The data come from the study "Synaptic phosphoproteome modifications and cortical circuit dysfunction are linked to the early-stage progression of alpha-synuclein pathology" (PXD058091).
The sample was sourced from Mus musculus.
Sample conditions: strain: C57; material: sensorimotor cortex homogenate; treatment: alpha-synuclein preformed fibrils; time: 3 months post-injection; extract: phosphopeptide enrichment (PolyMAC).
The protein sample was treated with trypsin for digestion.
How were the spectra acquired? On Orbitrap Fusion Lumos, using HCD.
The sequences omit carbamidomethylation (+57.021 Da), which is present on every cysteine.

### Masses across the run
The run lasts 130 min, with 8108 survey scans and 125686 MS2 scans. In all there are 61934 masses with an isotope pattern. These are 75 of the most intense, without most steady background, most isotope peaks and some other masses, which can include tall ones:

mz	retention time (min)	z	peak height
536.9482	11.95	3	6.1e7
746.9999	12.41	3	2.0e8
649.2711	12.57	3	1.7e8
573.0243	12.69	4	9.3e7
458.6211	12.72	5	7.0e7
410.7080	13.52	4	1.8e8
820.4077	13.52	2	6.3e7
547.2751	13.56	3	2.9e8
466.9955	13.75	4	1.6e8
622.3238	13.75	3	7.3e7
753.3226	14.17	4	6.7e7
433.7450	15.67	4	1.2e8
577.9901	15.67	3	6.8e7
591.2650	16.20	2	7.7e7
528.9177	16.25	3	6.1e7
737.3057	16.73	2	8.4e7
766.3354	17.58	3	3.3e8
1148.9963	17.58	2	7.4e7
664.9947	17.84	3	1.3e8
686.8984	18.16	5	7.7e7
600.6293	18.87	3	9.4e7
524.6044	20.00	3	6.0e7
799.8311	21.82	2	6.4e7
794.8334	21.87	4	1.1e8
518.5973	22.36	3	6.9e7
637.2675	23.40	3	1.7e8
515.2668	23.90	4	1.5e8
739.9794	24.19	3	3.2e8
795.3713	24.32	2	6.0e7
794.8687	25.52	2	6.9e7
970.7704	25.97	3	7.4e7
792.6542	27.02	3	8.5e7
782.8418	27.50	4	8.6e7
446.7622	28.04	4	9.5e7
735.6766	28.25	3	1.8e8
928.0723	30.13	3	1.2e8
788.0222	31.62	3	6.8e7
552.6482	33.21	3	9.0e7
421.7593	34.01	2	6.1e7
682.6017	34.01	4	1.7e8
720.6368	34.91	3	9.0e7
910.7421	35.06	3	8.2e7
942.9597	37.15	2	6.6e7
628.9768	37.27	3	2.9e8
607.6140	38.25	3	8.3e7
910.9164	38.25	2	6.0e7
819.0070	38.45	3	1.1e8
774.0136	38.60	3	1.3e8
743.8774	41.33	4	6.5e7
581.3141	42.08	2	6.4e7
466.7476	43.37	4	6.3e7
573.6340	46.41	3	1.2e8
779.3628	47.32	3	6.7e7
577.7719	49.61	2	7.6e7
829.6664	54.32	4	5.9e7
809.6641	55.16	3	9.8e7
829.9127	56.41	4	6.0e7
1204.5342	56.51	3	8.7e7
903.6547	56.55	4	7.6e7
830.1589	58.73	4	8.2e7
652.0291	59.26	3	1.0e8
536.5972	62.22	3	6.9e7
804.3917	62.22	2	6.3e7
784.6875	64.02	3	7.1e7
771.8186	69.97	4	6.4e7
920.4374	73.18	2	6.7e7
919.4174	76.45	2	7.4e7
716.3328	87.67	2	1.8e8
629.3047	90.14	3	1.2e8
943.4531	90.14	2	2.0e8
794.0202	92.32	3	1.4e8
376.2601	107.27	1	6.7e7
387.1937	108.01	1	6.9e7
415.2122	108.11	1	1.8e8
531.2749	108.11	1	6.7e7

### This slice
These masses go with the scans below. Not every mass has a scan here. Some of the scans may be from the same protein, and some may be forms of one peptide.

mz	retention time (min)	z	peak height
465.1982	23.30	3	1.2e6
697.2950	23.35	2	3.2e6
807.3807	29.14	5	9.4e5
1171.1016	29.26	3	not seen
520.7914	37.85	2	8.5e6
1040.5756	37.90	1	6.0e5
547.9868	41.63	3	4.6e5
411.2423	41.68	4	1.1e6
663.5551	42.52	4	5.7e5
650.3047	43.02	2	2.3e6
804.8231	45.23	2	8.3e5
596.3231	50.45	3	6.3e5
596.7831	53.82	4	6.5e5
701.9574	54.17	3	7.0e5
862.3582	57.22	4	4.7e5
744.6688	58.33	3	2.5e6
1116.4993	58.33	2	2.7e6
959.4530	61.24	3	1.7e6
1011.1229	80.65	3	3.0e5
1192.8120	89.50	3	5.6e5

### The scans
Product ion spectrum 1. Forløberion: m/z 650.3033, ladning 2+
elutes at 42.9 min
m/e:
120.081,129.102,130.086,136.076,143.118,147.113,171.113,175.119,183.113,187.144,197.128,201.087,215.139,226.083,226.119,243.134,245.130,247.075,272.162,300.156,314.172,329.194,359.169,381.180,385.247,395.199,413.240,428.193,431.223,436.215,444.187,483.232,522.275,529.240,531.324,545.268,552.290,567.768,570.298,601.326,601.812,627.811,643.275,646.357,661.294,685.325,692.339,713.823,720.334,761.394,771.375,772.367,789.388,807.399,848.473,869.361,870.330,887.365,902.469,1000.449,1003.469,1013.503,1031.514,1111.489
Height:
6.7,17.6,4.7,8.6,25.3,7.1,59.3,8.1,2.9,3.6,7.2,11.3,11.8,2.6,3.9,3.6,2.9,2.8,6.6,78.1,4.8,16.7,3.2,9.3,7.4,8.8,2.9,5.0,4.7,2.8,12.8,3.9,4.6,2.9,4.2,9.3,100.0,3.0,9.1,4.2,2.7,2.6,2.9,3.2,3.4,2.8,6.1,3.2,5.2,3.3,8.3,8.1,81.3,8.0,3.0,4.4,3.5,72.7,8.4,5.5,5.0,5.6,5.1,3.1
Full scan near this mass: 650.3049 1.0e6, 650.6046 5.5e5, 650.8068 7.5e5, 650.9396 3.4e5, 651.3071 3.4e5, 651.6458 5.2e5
Peak labels:
120.08	immonium F
129.10	y1-H2O
130.09	y1-NH3
143.12	a2
147.11	y1
171.11	b2
201.09	internal AE
215.14	internal EI-CO
243.13	internal EI
245.13	internal PF
272.16	a3
300.16	b3
314.17	internal AEI
359.17	internal PFN
385.25	a4
395.20	y7-H3PO4++
413.24	b4
431.22	y4-H3PO4
444.19	y7++
545.27	y5-H3PO4
692.34	y6-H3PO4
789.39	y7-H3PO4
869.36	y7-H2O
887.37	y7
902.47	y8-H3PO4
1000.45	y8
1031.51	y9-H3PO4
1111.49	y9-H2O
Plausible peptides:
  VAEIPFNS[Phospho]TNK, likely
  VAEIPFNST[Phospho]NK, unlikely
Source protein: Sodium/potassium-transporting ATPase subunit alpha-3 (Atp1a3, Q6PIC6) (or a close relative)

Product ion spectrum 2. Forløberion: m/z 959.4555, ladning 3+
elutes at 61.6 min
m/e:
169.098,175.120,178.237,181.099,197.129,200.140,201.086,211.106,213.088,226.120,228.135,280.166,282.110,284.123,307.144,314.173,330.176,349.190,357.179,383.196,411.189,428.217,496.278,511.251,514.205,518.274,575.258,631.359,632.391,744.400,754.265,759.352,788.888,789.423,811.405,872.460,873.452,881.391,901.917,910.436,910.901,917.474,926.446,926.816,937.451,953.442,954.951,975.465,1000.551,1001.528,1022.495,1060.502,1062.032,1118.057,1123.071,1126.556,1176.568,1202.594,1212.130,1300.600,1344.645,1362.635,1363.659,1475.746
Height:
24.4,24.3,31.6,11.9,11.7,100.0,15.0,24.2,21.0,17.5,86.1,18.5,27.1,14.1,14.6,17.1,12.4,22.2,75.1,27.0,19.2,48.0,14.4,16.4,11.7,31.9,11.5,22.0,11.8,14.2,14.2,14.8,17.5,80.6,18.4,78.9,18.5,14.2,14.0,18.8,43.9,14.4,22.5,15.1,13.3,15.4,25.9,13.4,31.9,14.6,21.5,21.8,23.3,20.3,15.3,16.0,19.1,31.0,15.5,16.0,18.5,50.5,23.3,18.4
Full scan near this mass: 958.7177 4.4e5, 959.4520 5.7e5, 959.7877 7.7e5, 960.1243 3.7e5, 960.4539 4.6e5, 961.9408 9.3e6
Peak labels:
175.12	y1
200.14	a2
201.09	internal EA
211.11	b2-NH3
228.14	b2
314.17	internal LEA
357.18	b3
411.19	b4-NH3
428.22	b4
518.27	y4
631.36	y5
788.89	y14-H3PO4++
789.42	y7
872.46	y8-H3PO4
881.39	y15++
926.45	y17-H3PO4++
953.44	parent-H2O+++
954.95	y18-H3PO4++
1000.55	y9-H3PO4
1060.50	y19++
1062.03	y20-H3PO4++
1126.56	y21-H3PO4++
1202.59	b12
1300.60	y11
1362.64	y12-H3PO4
1475.75	y13-H3PO4
Plausible peptides:
  NLEAVETLGSTSTICSDKT[Phospho]GTLTQNR, probable
  NLEAVETLGSTSTICSDKTGT[Phospho]LTQNR, unlikely
Source protein: Sodium/potassium-transporting ATPase subunit alpha-3 (Atp1a3, Q6PIC6) (or a close relative)

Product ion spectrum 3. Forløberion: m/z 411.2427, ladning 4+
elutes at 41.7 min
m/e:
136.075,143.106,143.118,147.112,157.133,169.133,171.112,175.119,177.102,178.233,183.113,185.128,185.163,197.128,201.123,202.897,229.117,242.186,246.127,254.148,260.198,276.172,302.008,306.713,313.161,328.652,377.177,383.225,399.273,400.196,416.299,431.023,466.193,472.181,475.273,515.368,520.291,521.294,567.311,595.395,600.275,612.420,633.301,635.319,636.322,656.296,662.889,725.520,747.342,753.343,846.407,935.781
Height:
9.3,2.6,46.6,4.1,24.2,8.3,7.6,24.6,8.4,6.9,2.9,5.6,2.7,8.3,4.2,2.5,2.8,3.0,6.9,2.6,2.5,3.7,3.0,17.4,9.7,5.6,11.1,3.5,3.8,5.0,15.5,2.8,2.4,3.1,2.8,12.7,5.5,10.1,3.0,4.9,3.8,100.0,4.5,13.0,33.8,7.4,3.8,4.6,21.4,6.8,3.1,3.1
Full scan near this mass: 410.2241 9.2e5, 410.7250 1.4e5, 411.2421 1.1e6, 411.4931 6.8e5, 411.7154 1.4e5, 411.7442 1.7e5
Peak labels:
143.12	a2
169.13	internal PV-CO
171.11	b2
175.12	y1
197.13	internal PV
242.19	internal LK
276.17	internal FK
306.71	y5++
399.27	y3-NH3
416.30	y3
515.37	y4
595.40	y5-NH3
612.42	y5
662.89	y12++
Plausible peptides:
  AVFKGGQDNIPVLKR, probable
Source protein: Sodium/potassium-transporting ATPase subunit alpha-3 (Atp1a3, Q6PIC6)

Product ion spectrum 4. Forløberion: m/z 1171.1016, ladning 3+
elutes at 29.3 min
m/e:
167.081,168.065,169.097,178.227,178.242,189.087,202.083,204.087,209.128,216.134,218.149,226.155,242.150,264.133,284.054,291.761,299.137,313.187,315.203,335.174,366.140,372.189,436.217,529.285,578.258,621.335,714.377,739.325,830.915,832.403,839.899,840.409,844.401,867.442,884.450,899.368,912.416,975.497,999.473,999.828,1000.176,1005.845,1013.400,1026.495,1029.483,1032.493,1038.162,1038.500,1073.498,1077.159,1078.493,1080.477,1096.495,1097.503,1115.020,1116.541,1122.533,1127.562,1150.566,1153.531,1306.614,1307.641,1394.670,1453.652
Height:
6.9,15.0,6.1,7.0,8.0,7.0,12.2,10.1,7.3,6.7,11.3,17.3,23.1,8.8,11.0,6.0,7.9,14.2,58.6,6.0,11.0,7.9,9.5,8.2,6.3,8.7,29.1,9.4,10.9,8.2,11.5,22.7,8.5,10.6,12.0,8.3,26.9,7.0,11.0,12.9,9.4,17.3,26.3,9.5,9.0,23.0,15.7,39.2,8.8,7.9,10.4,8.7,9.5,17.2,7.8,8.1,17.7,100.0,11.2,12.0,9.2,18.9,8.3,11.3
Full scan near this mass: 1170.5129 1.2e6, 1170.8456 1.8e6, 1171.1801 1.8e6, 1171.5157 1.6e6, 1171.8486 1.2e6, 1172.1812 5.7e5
Peak labels:
436.22	y4
739.33	y7
1013.40	y9
Plausible peptides:
  S[Phospho]ESDYSDGDNDSINSTSNSNDTINCSSESSSR, unlikely
  SESDY[Phospho]SDGDNDSINSTSNSNDTINCSSESSSR, unlikely
  SES[Phospho]DYSDGDNDSINSTSNSNDTINCSSESSSR, unlikely
  SESDYS[Phospho]DGDNDSINSTSNSNDTINCSSESSSR, unlikely
Source protein: IQ motif and SEC7 domain-containing protein 1 (Iqsec1, Q8R0S2), if the peptide is right

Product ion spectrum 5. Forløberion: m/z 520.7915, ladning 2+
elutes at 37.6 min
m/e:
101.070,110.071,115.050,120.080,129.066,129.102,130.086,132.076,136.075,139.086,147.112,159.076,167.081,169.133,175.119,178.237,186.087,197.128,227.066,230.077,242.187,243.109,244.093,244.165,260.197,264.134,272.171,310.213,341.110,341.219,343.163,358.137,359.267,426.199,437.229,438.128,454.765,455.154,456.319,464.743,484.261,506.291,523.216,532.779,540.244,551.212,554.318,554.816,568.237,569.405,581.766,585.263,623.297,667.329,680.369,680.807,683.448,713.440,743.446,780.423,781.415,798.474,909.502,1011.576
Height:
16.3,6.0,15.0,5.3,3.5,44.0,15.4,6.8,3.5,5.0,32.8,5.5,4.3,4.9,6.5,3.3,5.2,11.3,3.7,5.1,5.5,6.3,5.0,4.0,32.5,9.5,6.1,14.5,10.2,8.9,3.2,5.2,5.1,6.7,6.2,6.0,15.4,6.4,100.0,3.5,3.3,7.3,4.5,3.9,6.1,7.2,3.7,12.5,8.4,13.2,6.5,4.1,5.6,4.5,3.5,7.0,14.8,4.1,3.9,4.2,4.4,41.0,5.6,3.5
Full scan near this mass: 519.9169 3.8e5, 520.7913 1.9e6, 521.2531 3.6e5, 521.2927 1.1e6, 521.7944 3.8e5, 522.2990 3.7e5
Peak labels:
101.07	immonium Q
115.05	b2
129.10	y1-H2O
130.09	y1-NH3
147.11	y1
169.13	internal PV-CO
186.09	internal GQ
197.13	internal PV
230.08	internal DN
242.19	y2-H2O
243.11	b3
244.09	internal QD
260.20	y2
310.21	internal IPV
341.11	b4-NH3
343.16	internal DNI
358.14	b4
359.27	y3
454.77	y8-H2O++
455.15	b5-NH3
456.32	y4
568.24	b6-NH3
569.41	y5
585.26	b6
683.45	y6
798.47	y7
909.50	y8-NH3
Plausible peptides:
  GGQDNIPVLK, confident
Source protein: Sodium/potassium-transporting ATPase subunit alpha-3 (Atp1a3, Q6PIC6)

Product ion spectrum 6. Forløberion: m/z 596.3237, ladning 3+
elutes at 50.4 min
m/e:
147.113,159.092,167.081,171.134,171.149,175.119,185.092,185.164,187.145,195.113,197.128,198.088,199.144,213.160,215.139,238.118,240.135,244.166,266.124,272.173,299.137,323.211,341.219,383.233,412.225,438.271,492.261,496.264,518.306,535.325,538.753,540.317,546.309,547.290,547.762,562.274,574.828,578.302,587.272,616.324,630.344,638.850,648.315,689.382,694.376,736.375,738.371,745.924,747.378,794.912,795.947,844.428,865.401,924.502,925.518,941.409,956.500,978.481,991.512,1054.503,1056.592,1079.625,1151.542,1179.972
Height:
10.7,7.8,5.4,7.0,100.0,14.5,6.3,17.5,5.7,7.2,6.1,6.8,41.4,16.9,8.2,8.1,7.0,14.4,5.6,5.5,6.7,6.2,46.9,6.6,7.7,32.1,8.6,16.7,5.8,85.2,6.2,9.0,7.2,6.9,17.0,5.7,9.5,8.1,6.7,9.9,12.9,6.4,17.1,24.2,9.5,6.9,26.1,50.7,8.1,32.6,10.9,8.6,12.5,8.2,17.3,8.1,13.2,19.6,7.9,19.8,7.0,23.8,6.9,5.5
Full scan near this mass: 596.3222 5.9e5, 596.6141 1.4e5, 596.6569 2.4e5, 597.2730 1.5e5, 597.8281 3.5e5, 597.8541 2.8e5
Peak labels:
147.11	y1
171.15	a2
185.16	internal VI-CO
187.15	internal IT-CO
195.11	internal PP
197.13	internal VP
199.14	b2
213.16	internal VI
215.14	internal IT
244.17	y2
323.21	y3-H2O
341.22	y3
438.27	y4
535.33	y5
540.32	y10++
574.83	y11-H3PO4++
689.38	y13-H3PO4++
738.37	y13++
745.92	y14-H3PO4++
794.91	y14++
1079.63	y10
Plausible peptides:
  VVITQS[Phospho]PGKYVPPPPK, confident
Source protein: Transmembrane protein 185B (Tmem185b, Q8R3R5)

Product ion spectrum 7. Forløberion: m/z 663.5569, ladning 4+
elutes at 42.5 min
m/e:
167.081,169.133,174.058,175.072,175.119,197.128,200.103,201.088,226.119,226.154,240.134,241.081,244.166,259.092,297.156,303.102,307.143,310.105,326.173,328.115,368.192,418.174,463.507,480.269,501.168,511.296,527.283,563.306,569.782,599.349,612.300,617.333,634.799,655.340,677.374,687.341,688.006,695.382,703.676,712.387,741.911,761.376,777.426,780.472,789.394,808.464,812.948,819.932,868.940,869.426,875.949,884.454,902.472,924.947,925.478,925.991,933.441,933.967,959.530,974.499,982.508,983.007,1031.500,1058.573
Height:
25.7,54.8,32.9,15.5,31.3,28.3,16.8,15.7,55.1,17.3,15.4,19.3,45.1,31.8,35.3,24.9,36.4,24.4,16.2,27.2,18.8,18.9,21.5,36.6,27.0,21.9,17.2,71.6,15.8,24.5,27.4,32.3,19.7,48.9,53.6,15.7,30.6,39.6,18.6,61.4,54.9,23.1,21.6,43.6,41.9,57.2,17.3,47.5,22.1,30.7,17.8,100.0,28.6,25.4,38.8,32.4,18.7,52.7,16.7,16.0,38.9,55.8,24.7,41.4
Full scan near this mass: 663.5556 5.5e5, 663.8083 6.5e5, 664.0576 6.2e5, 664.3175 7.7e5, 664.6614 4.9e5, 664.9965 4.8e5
Peak labels:
174.06	b1
175.12	y1
303.10	b2
326.17	internal PVE
480.27	y8++
501.17	b4-H2O
563.31	y10-H3PO4++
612.30	y10++
688.01	y18+++
712.39	y13-H3PO4++
761.38	y13++
819.93	y15-H3PO4++
884.45	y16-H3PO4++
933.44	y16++
959.53	y8
982.51	y18-H3PO4++
983.01	y18-H3PO4++ iso1
1031.50	y18++
Plausible peptides:
  [Acetyl]-MEESAPVESQGQLPS[Phospho]PHHGSLRR, probable
Source protein: Transmembrane protein 169 (Tmem169, Q8BG50)

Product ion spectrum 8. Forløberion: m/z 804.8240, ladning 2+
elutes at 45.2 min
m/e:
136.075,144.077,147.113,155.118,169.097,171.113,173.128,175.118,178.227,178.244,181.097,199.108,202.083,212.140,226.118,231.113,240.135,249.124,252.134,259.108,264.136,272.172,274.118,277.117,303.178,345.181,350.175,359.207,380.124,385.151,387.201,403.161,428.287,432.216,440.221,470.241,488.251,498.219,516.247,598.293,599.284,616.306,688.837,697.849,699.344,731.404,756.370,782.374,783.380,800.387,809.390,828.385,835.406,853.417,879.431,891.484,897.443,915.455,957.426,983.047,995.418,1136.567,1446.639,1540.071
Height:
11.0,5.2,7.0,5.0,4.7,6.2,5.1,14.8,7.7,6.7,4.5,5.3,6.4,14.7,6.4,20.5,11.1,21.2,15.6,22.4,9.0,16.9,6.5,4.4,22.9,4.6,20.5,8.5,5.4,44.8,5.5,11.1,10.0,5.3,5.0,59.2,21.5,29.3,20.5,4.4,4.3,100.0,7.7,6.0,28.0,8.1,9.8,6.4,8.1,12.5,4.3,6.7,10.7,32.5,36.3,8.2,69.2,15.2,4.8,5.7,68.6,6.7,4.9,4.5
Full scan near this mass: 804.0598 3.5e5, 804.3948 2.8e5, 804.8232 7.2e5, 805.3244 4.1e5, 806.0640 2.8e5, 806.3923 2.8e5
Peak labels:
171.11	internal PT-CO
175.12	y1
181.10	internal PT-H2O
199.11	internal PT
249.12	a2
259.11	b2-H2O
277.12	b2
303.18	y2
350.18	y6-H3PO4++
380.12	internal PTT[Phospho]
403.16	b4-H3PO4
432.22	y3
498.22	y8++
516.25	b5-H3PO4
598.29	y5-H2O
599.28	y5-NH3
616.31	y5
699.34	y6-H3PO4
800.39	y7-H3PO4
897.44	y8-H3PO4
995.42	y8
Plausible peptides:
  EFGS[Phospho]LPTT[Phospho]PSEQR, confident
Source protein: Syntaxin-7 (Stx7, O70439)

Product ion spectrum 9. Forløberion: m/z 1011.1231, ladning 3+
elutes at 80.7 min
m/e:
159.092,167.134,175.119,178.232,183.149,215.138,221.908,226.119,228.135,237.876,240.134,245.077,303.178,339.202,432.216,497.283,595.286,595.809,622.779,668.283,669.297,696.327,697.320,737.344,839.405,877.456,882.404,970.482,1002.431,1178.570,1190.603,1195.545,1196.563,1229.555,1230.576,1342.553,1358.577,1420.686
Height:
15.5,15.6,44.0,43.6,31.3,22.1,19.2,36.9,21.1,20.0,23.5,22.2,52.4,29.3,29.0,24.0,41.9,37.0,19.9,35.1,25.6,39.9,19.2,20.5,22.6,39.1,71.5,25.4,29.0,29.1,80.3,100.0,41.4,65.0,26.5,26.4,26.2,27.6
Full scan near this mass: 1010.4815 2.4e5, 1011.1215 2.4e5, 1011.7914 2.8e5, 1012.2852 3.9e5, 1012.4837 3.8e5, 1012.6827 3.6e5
Peak labels:
159.09	immonium W
175.12	y1
228.14	b2
303.18	y2
432.22	y3
595.29	y4
696.33	y5
882.40	y6
1002.43	b17-H2O++
1195.55	y9
1229.56	b10
Plausible peptides:
  LNWDDRTVNDLEDSYGQQWTYEQR, probable
Source protein: Sodium/potassium-transporting ATPase subunit alpha-3 (Atp1a3, Q6PIC6)

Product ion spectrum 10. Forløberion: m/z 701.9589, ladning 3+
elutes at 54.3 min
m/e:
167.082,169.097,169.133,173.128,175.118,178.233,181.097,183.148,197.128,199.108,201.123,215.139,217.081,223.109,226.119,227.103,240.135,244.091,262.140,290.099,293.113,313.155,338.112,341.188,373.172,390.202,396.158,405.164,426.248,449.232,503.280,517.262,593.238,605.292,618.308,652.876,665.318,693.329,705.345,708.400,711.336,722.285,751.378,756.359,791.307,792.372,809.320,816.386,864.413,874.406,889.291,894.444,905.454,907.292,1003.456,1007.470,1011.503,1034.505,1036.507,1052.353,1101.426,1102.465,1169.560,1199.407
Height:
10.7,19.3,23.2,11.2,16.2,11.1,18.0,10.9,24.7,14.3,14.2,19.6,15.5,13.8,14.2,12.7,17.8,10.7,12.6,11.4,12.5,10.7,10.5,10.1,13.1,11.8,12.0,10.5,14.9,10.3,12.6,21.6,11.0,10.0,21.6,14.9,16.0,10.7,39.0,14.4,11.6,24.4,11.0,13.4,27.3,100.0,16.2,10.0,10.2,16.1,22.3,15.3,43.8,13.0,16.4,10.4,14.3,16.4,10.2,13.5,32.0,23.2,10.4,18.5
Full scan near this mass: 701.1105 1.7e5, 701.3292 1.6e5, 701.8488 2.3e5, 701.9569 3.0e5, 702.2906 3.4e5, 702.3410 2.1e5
Peak labels:
173.13	internal LS-CO
201.12	internal LS
217.08	internal ES
244.09	internal QD
262.14	y2
290.10	internal SSD
293.11	internal YE
373.17	y3-NH3
390.20	y3
405.16	b7-H3PO4++
426.25	b4-H3PO4
503.28	y4
593.24	b5-H3PO4
618.31	y5
705.35	y6
722.29	b6-H3PO4
792.37	y7
809.32	b7-H3PO4
889.29	b7-H2O
905.45	y8
907.29	b7
1034.51	y9
1052.35	b8-H2O
1101.43	b9-H3PO4
1199.41	b9
Plausible peptides:
  SRS[Phospho]LS[Phospho]ESYELSSDLQDK, possible
  S[Phospho]RSLS[Phospho]ESYELSSDLQDK, possible
Source protein: IQ motif and SEC7 domain-containing protein 1 (Iqsec1, Q8R0S2)

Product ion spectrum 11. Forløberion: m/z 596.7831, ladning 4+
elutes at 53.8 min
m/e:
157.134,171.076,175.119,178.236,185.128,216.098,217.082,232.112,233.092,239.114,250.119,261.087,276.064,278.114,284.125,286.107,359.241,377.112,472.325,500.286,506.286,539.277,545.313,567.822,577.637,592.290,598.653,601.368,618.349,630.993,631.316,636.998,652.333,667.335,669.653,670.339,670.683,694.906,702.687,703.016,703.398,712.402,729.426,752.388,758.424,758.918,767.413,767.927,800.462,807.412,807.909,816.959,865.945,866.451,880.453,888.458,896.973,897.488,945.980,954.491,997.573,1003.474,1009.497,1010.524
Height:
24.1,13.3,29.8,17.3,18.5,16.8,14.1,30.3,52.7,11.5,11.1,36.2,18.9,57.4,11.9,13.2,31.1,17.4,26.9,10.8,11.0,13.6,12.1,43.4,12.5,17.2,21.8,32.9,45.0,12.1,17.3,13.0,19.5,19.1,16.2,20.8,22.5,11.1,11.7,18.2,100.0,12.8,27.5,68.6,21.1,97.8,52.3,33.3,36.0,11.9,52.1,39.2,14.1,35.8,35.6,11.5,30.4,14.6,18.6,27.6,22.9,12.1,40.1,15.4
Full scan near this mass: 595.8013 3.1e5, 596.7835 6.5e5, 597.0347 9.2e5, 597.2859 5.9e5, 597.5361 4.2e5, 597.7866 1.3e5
Peak labels:
157.13	internal LA-CO
175.12	y1
185.13	internal LA
216.10	internal NT
217.08	internal TD
239.11	internal TH
250.12	a2
261.09	b2-NH3
276.06	internal DC
278.11	b2
359.24	y3
377.11	internal TDC
472.33	y4
539.28	y9-H2O++
567.82	y10-H3PO4++
577.64	y15+++
601.37	y5
618.35	y11-H3PO4++
667.34	y11++
703.40	y13-H3PO4++
712.40	y6-NH3
729.43	y6
752.39	y13++
800.46	y7
807.41	y14-H2O++
807.91	y14-NH3++
816.96	y15-H3PO4++
865.95	y15++
896.97	y16-H3PO4++
954.49	y17-H3PO4++
997.57	y9-H3PO4
1003.47	y17++
Plausible peptides:
  YNTDCVQGLTHS[Phospho]KAQEILAR, confident
Source protein: Sodium/potassium-transporting ATPase subunit alpha-3 (Atp1a3, Q6PIC6)

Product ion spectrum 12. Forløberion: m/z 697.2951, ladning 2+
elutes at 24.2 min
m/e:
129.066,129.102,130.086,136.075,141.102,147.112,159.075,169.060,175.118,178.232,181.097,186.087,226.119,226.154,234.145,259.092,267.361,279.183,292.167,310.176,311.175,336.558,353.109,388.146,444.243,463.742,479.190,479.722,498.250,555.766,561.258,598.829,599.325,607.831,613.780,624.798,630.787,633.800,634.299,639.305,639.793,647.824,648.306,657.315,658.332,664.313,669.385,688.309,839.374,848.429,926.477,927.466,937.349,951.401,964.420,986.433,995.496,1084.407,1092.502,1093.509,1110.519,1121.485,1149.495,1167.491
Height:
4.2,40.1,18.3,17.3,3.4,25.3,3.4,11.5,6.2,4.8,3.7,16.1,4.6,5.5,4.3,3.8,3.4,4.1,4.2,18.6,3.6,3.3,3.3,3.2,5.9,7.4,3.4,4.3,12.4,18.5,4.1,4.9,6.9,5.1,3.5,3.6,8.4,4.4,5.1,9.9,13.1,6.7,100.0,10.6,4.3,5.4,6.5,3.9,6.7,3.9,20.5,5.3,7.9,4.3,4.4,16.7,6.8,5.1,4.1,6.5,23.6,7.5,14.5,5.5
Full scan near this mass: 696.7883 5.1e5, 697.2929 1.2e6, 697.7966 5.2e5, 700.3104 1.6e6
Peak labels:
129.10	y1-H2O
130.09	y1-NH3
136.08	immonium Y
147.11	y1
169.06	b2-NH3
186.09	b2
292.17	y2-H2O
310.18	y2
463.74	y7++
498.25	y8-H3PO4++
555.77	y9-H3PO4++
648.31	parent-H3PO4++
839.37	b8-H3PO4
926.48	y7
937.35	b8
986.43	b9-H3PO4
995.50	y8-H3PO4
1084.41	b9
1110.52	y9-H3PO4
1149.50	b10-H3PO4
Plausible peptides:
  GQDS[Phospho]PSREFYK, confident
Source protein: Protocadherin gamma-C5 (Pcdhgc5, Q91XW9)

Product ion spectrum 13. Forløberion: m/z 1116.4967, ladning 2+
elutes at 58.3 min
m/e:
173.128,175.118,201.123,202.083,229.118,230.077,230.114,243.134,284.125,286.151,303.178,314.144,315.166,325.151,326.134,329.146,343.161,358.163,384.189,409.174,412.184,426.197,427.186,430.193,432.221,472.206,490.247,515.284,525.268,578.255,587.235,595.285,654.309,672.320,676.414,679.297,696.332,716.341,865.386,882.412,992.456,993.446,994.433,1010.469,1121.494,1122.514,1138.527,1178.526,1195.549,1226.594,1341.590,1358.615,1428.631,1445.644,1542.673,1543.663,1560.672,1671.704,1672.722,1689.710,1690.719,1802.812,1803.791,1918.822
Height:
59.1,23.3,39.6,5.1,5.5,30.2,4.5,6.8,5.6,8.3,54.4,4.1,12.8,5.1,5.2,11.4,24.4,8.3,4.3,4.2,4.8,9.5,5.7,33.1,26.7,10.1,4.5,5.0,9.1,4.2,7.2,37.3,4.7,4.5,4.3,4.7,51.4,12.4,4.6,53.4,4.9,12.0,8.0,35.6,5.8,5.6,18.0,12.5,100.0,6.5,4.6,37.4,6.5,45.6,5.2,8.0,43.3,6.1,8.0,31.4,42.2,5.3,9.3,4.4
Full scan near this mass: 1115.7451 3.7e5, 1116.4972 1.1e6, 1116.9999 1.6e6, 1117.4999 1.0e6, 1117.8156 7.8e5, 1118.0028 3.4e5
Relative to scan 9, this peptide measures about 799.37 Da lighter. Recurring here: that scan's y1, y2, y3, y4, y5, y6 and y9. Shifted by that mass: scan 9's b10 to 430.19 (b4 here).
Peak labels:
173.13	a2
175.12	y1
201.12	b2
202.08	internal ND-CO
229.12	internal DL
230.08	internal ND
243.13	internal LE
286.15	y2-NH3
303.18	y2
314.14	internal GQQ
315.17	b3
329.15	internal VND
343.16	internal NDL
358.16	internal DLE
412.18	b4-H2O
430.19	b4
432.22	y3
472.21	internal NDLE
525.27	b5-H2O
578.26	y4-NH3
595.29	y4
654.31	b6-H2O
672.32	b6
696.33	y5
865.39	y6-NH3
882.41	y6
992.46	y7-H2O
993.45	y7-NH3
1010.47	y7
1121.49	y8-NH3
1138.53	y8
1178.53	y9-NH3
1195.55	y9
1341.59	y10-NH3
1358.62	y10
1428.63	y11-NH3
1445.64	y11
1542.67	y12-H2O
1560.67	y12
1671.70	y13-H2O
1689.71	y13
1690.72	y13 iso1
1802.81	y14
Plausible peptides:
  TVNDLEDSYGQQWTYEQR, confident
Source protein: Sodium/potassium-transporting ATPase subunit alpha-3 (Atp1a3, Q6PIC6)

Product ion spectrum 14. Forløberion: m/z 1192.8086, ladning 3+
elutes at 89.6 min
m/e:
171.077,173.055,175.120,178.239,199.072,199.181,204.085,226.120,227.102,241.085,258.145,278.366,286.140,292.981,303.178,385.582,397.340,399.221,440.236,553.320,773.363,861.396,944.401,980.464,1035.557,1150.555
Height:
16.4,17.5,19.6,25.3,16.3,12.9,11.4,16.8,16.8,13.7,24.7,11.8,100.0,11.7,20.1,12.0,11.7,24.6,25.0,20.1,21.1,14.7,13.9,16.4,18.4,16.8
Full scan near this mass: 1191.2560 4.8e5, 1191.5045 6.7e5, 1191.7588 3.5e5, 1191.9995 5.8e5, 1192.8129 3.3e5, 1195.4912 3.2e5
Peak labels:
173.06	b2
175.12	y1
258.15	a3
286.14	b3
303.18	y2
399.22	b4
440.24	y3
553.32	y4
1035.56	y9-H3PO4
Plausible peptides:
  DGLLLDEDEEEEEAAES[Phospho]EEDDNLS[Phospho]SVLHQR with an M+1 precursor, possible
  DGLLLDEDEEEEEAAES[Phospho]EEDDNLSS[Phospho]VLHQR with an M+1 precursor, unlikely
  DGLLLDEDEEEEEAAESEEDDNLS[Phospho]S[Phospho]VLHQR with an M+1 precursor, unlikely
  DGLLLDEDEEEEEAAES[Phospho]EEDDN[Deamidated]LS[Phospho]SVLHQR, unlikely
Source protein: ATP-binding cassette sub-family C member 8 (Abcc8, B2RUS7)

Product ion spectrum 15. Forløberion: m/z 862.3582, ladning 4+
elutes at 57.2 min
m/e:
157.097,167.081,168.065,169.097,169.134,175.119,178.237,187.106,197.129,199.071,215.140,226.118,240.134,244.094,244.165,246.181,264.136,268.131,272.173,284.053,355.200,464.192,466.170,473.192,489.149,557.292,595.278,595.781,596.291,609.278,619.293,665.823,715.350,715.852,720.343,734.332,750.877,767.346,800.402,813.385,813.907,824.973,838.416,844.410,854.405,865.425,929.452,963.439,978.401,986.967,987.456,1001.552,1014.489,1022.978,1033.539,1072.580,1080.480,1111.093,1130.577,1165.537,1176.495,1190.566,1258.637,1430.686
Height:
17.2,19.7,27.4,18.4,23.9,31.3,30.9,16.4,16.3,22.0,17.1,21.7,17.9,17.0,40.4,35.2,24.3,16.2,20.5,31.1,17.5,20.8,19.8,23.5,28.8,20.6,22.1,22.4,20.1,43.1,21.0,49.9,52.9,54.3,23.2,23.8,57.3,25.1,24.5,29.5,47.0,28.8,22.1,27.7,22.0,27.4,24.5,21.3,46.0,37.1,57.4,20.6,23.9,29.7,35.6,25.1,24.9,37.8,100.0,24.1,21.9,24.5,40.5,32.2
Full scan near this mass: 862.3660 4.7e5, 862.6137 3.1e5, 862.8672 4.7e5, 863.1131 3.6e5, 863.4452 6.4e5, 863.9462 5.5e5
Peak labels:
246.18	y2
473.19	internal VEED
489.15	internal EDED
609.28	b12++
619.29	y5
665.82	b13++
715.35	b14++
715.85	b14++ iso1
734.33	y6
750.88	b15++
800.40	b16++
929.45	b18++
978.40	y8
986.97	b19++
1080.48	b11
Plausible peptides:
  CGSGPVHISGQHLVAVEEDAES[Phospho]EDEDEEDVK, probable
Source protein: Nucleophosmin (Npm1, Q61937)

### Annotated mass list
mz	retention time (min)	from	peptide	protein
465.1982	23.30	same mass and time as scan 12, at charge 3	GQDS[Phospho]PSREFYK	Pcdhgc5
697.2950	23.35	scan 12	GQDS[Phospho]PSREFYK	Pcdhgc5
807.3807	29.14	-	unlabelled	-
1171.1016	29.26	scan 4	S[Phospho]ESDYSDGDNDSINSTSNSNDTINCSSESSSR (only a guess)	Iqsec1, if the peptide is right
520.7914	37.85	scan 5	GGQDNIPVLK	Atp1a3
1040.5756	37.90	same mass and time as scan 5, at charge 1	GGQDNIPVLK	Atp1a3
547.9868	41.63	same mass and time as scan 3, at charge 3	AVFKGGQDNIPVLKR	Atp1a3
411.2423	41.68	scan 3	AVFKGGQDNIPVLKR	Atp1a3
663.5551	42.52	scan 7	[Acetyl]-MEESAPVESQGQLPS[Phospho]PHHGSLRR	Tmem169
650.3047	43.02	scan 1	VAEIPFNS[Phospho]TNK (site uncertain)	Atp1a3 (or a close relative)
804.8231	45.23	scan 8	EFGS[Phospho]LPTT[Phospho]PSEQR	Stx7
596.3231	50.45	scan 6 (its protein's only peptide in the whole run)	VVITQS[Phospho]PGKYVPPPPK	Tmem185b (rests on one peptide)
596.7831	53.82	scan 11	YNTDCVQGLTHS[Phospho]KAQEILAR	Atp1a3
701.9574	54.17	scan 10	SRS[Phospho]LS[Phospho]ESYELSSDLQDK (site uncertain)	Iqsec1
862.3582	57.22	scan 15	CGSGPVHISGQHLVAVEEDAES[Phospho]EDEDEEDVK	Npm1
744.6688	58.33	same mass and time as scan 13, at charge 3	TVNDLEDSYGQQWTYEQR	Atp1a3
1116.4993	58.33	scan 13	TVNDLEDSYGQQWTYEQR	Atp1a3
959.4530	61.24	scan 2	NLEAVETLGSTSTICSDKT[Phospho]GTLTQNR (site uncertain)	Atp1a3 (or a close relative)
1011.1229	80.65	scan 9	LNWDDRTVNDLEDSYGQQWTYEQR	Atp1a3
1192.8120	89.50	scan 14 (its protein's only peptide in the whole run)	DGLLLDEDEEEEEAAES[Phospho]EEDDNLS[Phospho]SVLHQR with an M+1 precursor (modification uncertain)	Abcc8 (rests on one peptide)

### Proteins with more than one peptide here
- Scans 1, 2, 3, 5, 9, 11 and 13: 7 peptides of Sodium/potassium-transporting ATPase subunit alpha-3 (Atp1a3, Q6PIC6). These scans cover residues 45-64, 350-375, 421-435, 467-477 and 878-901 of its 1013 residues. 2 of the peptides could also come from a close relative.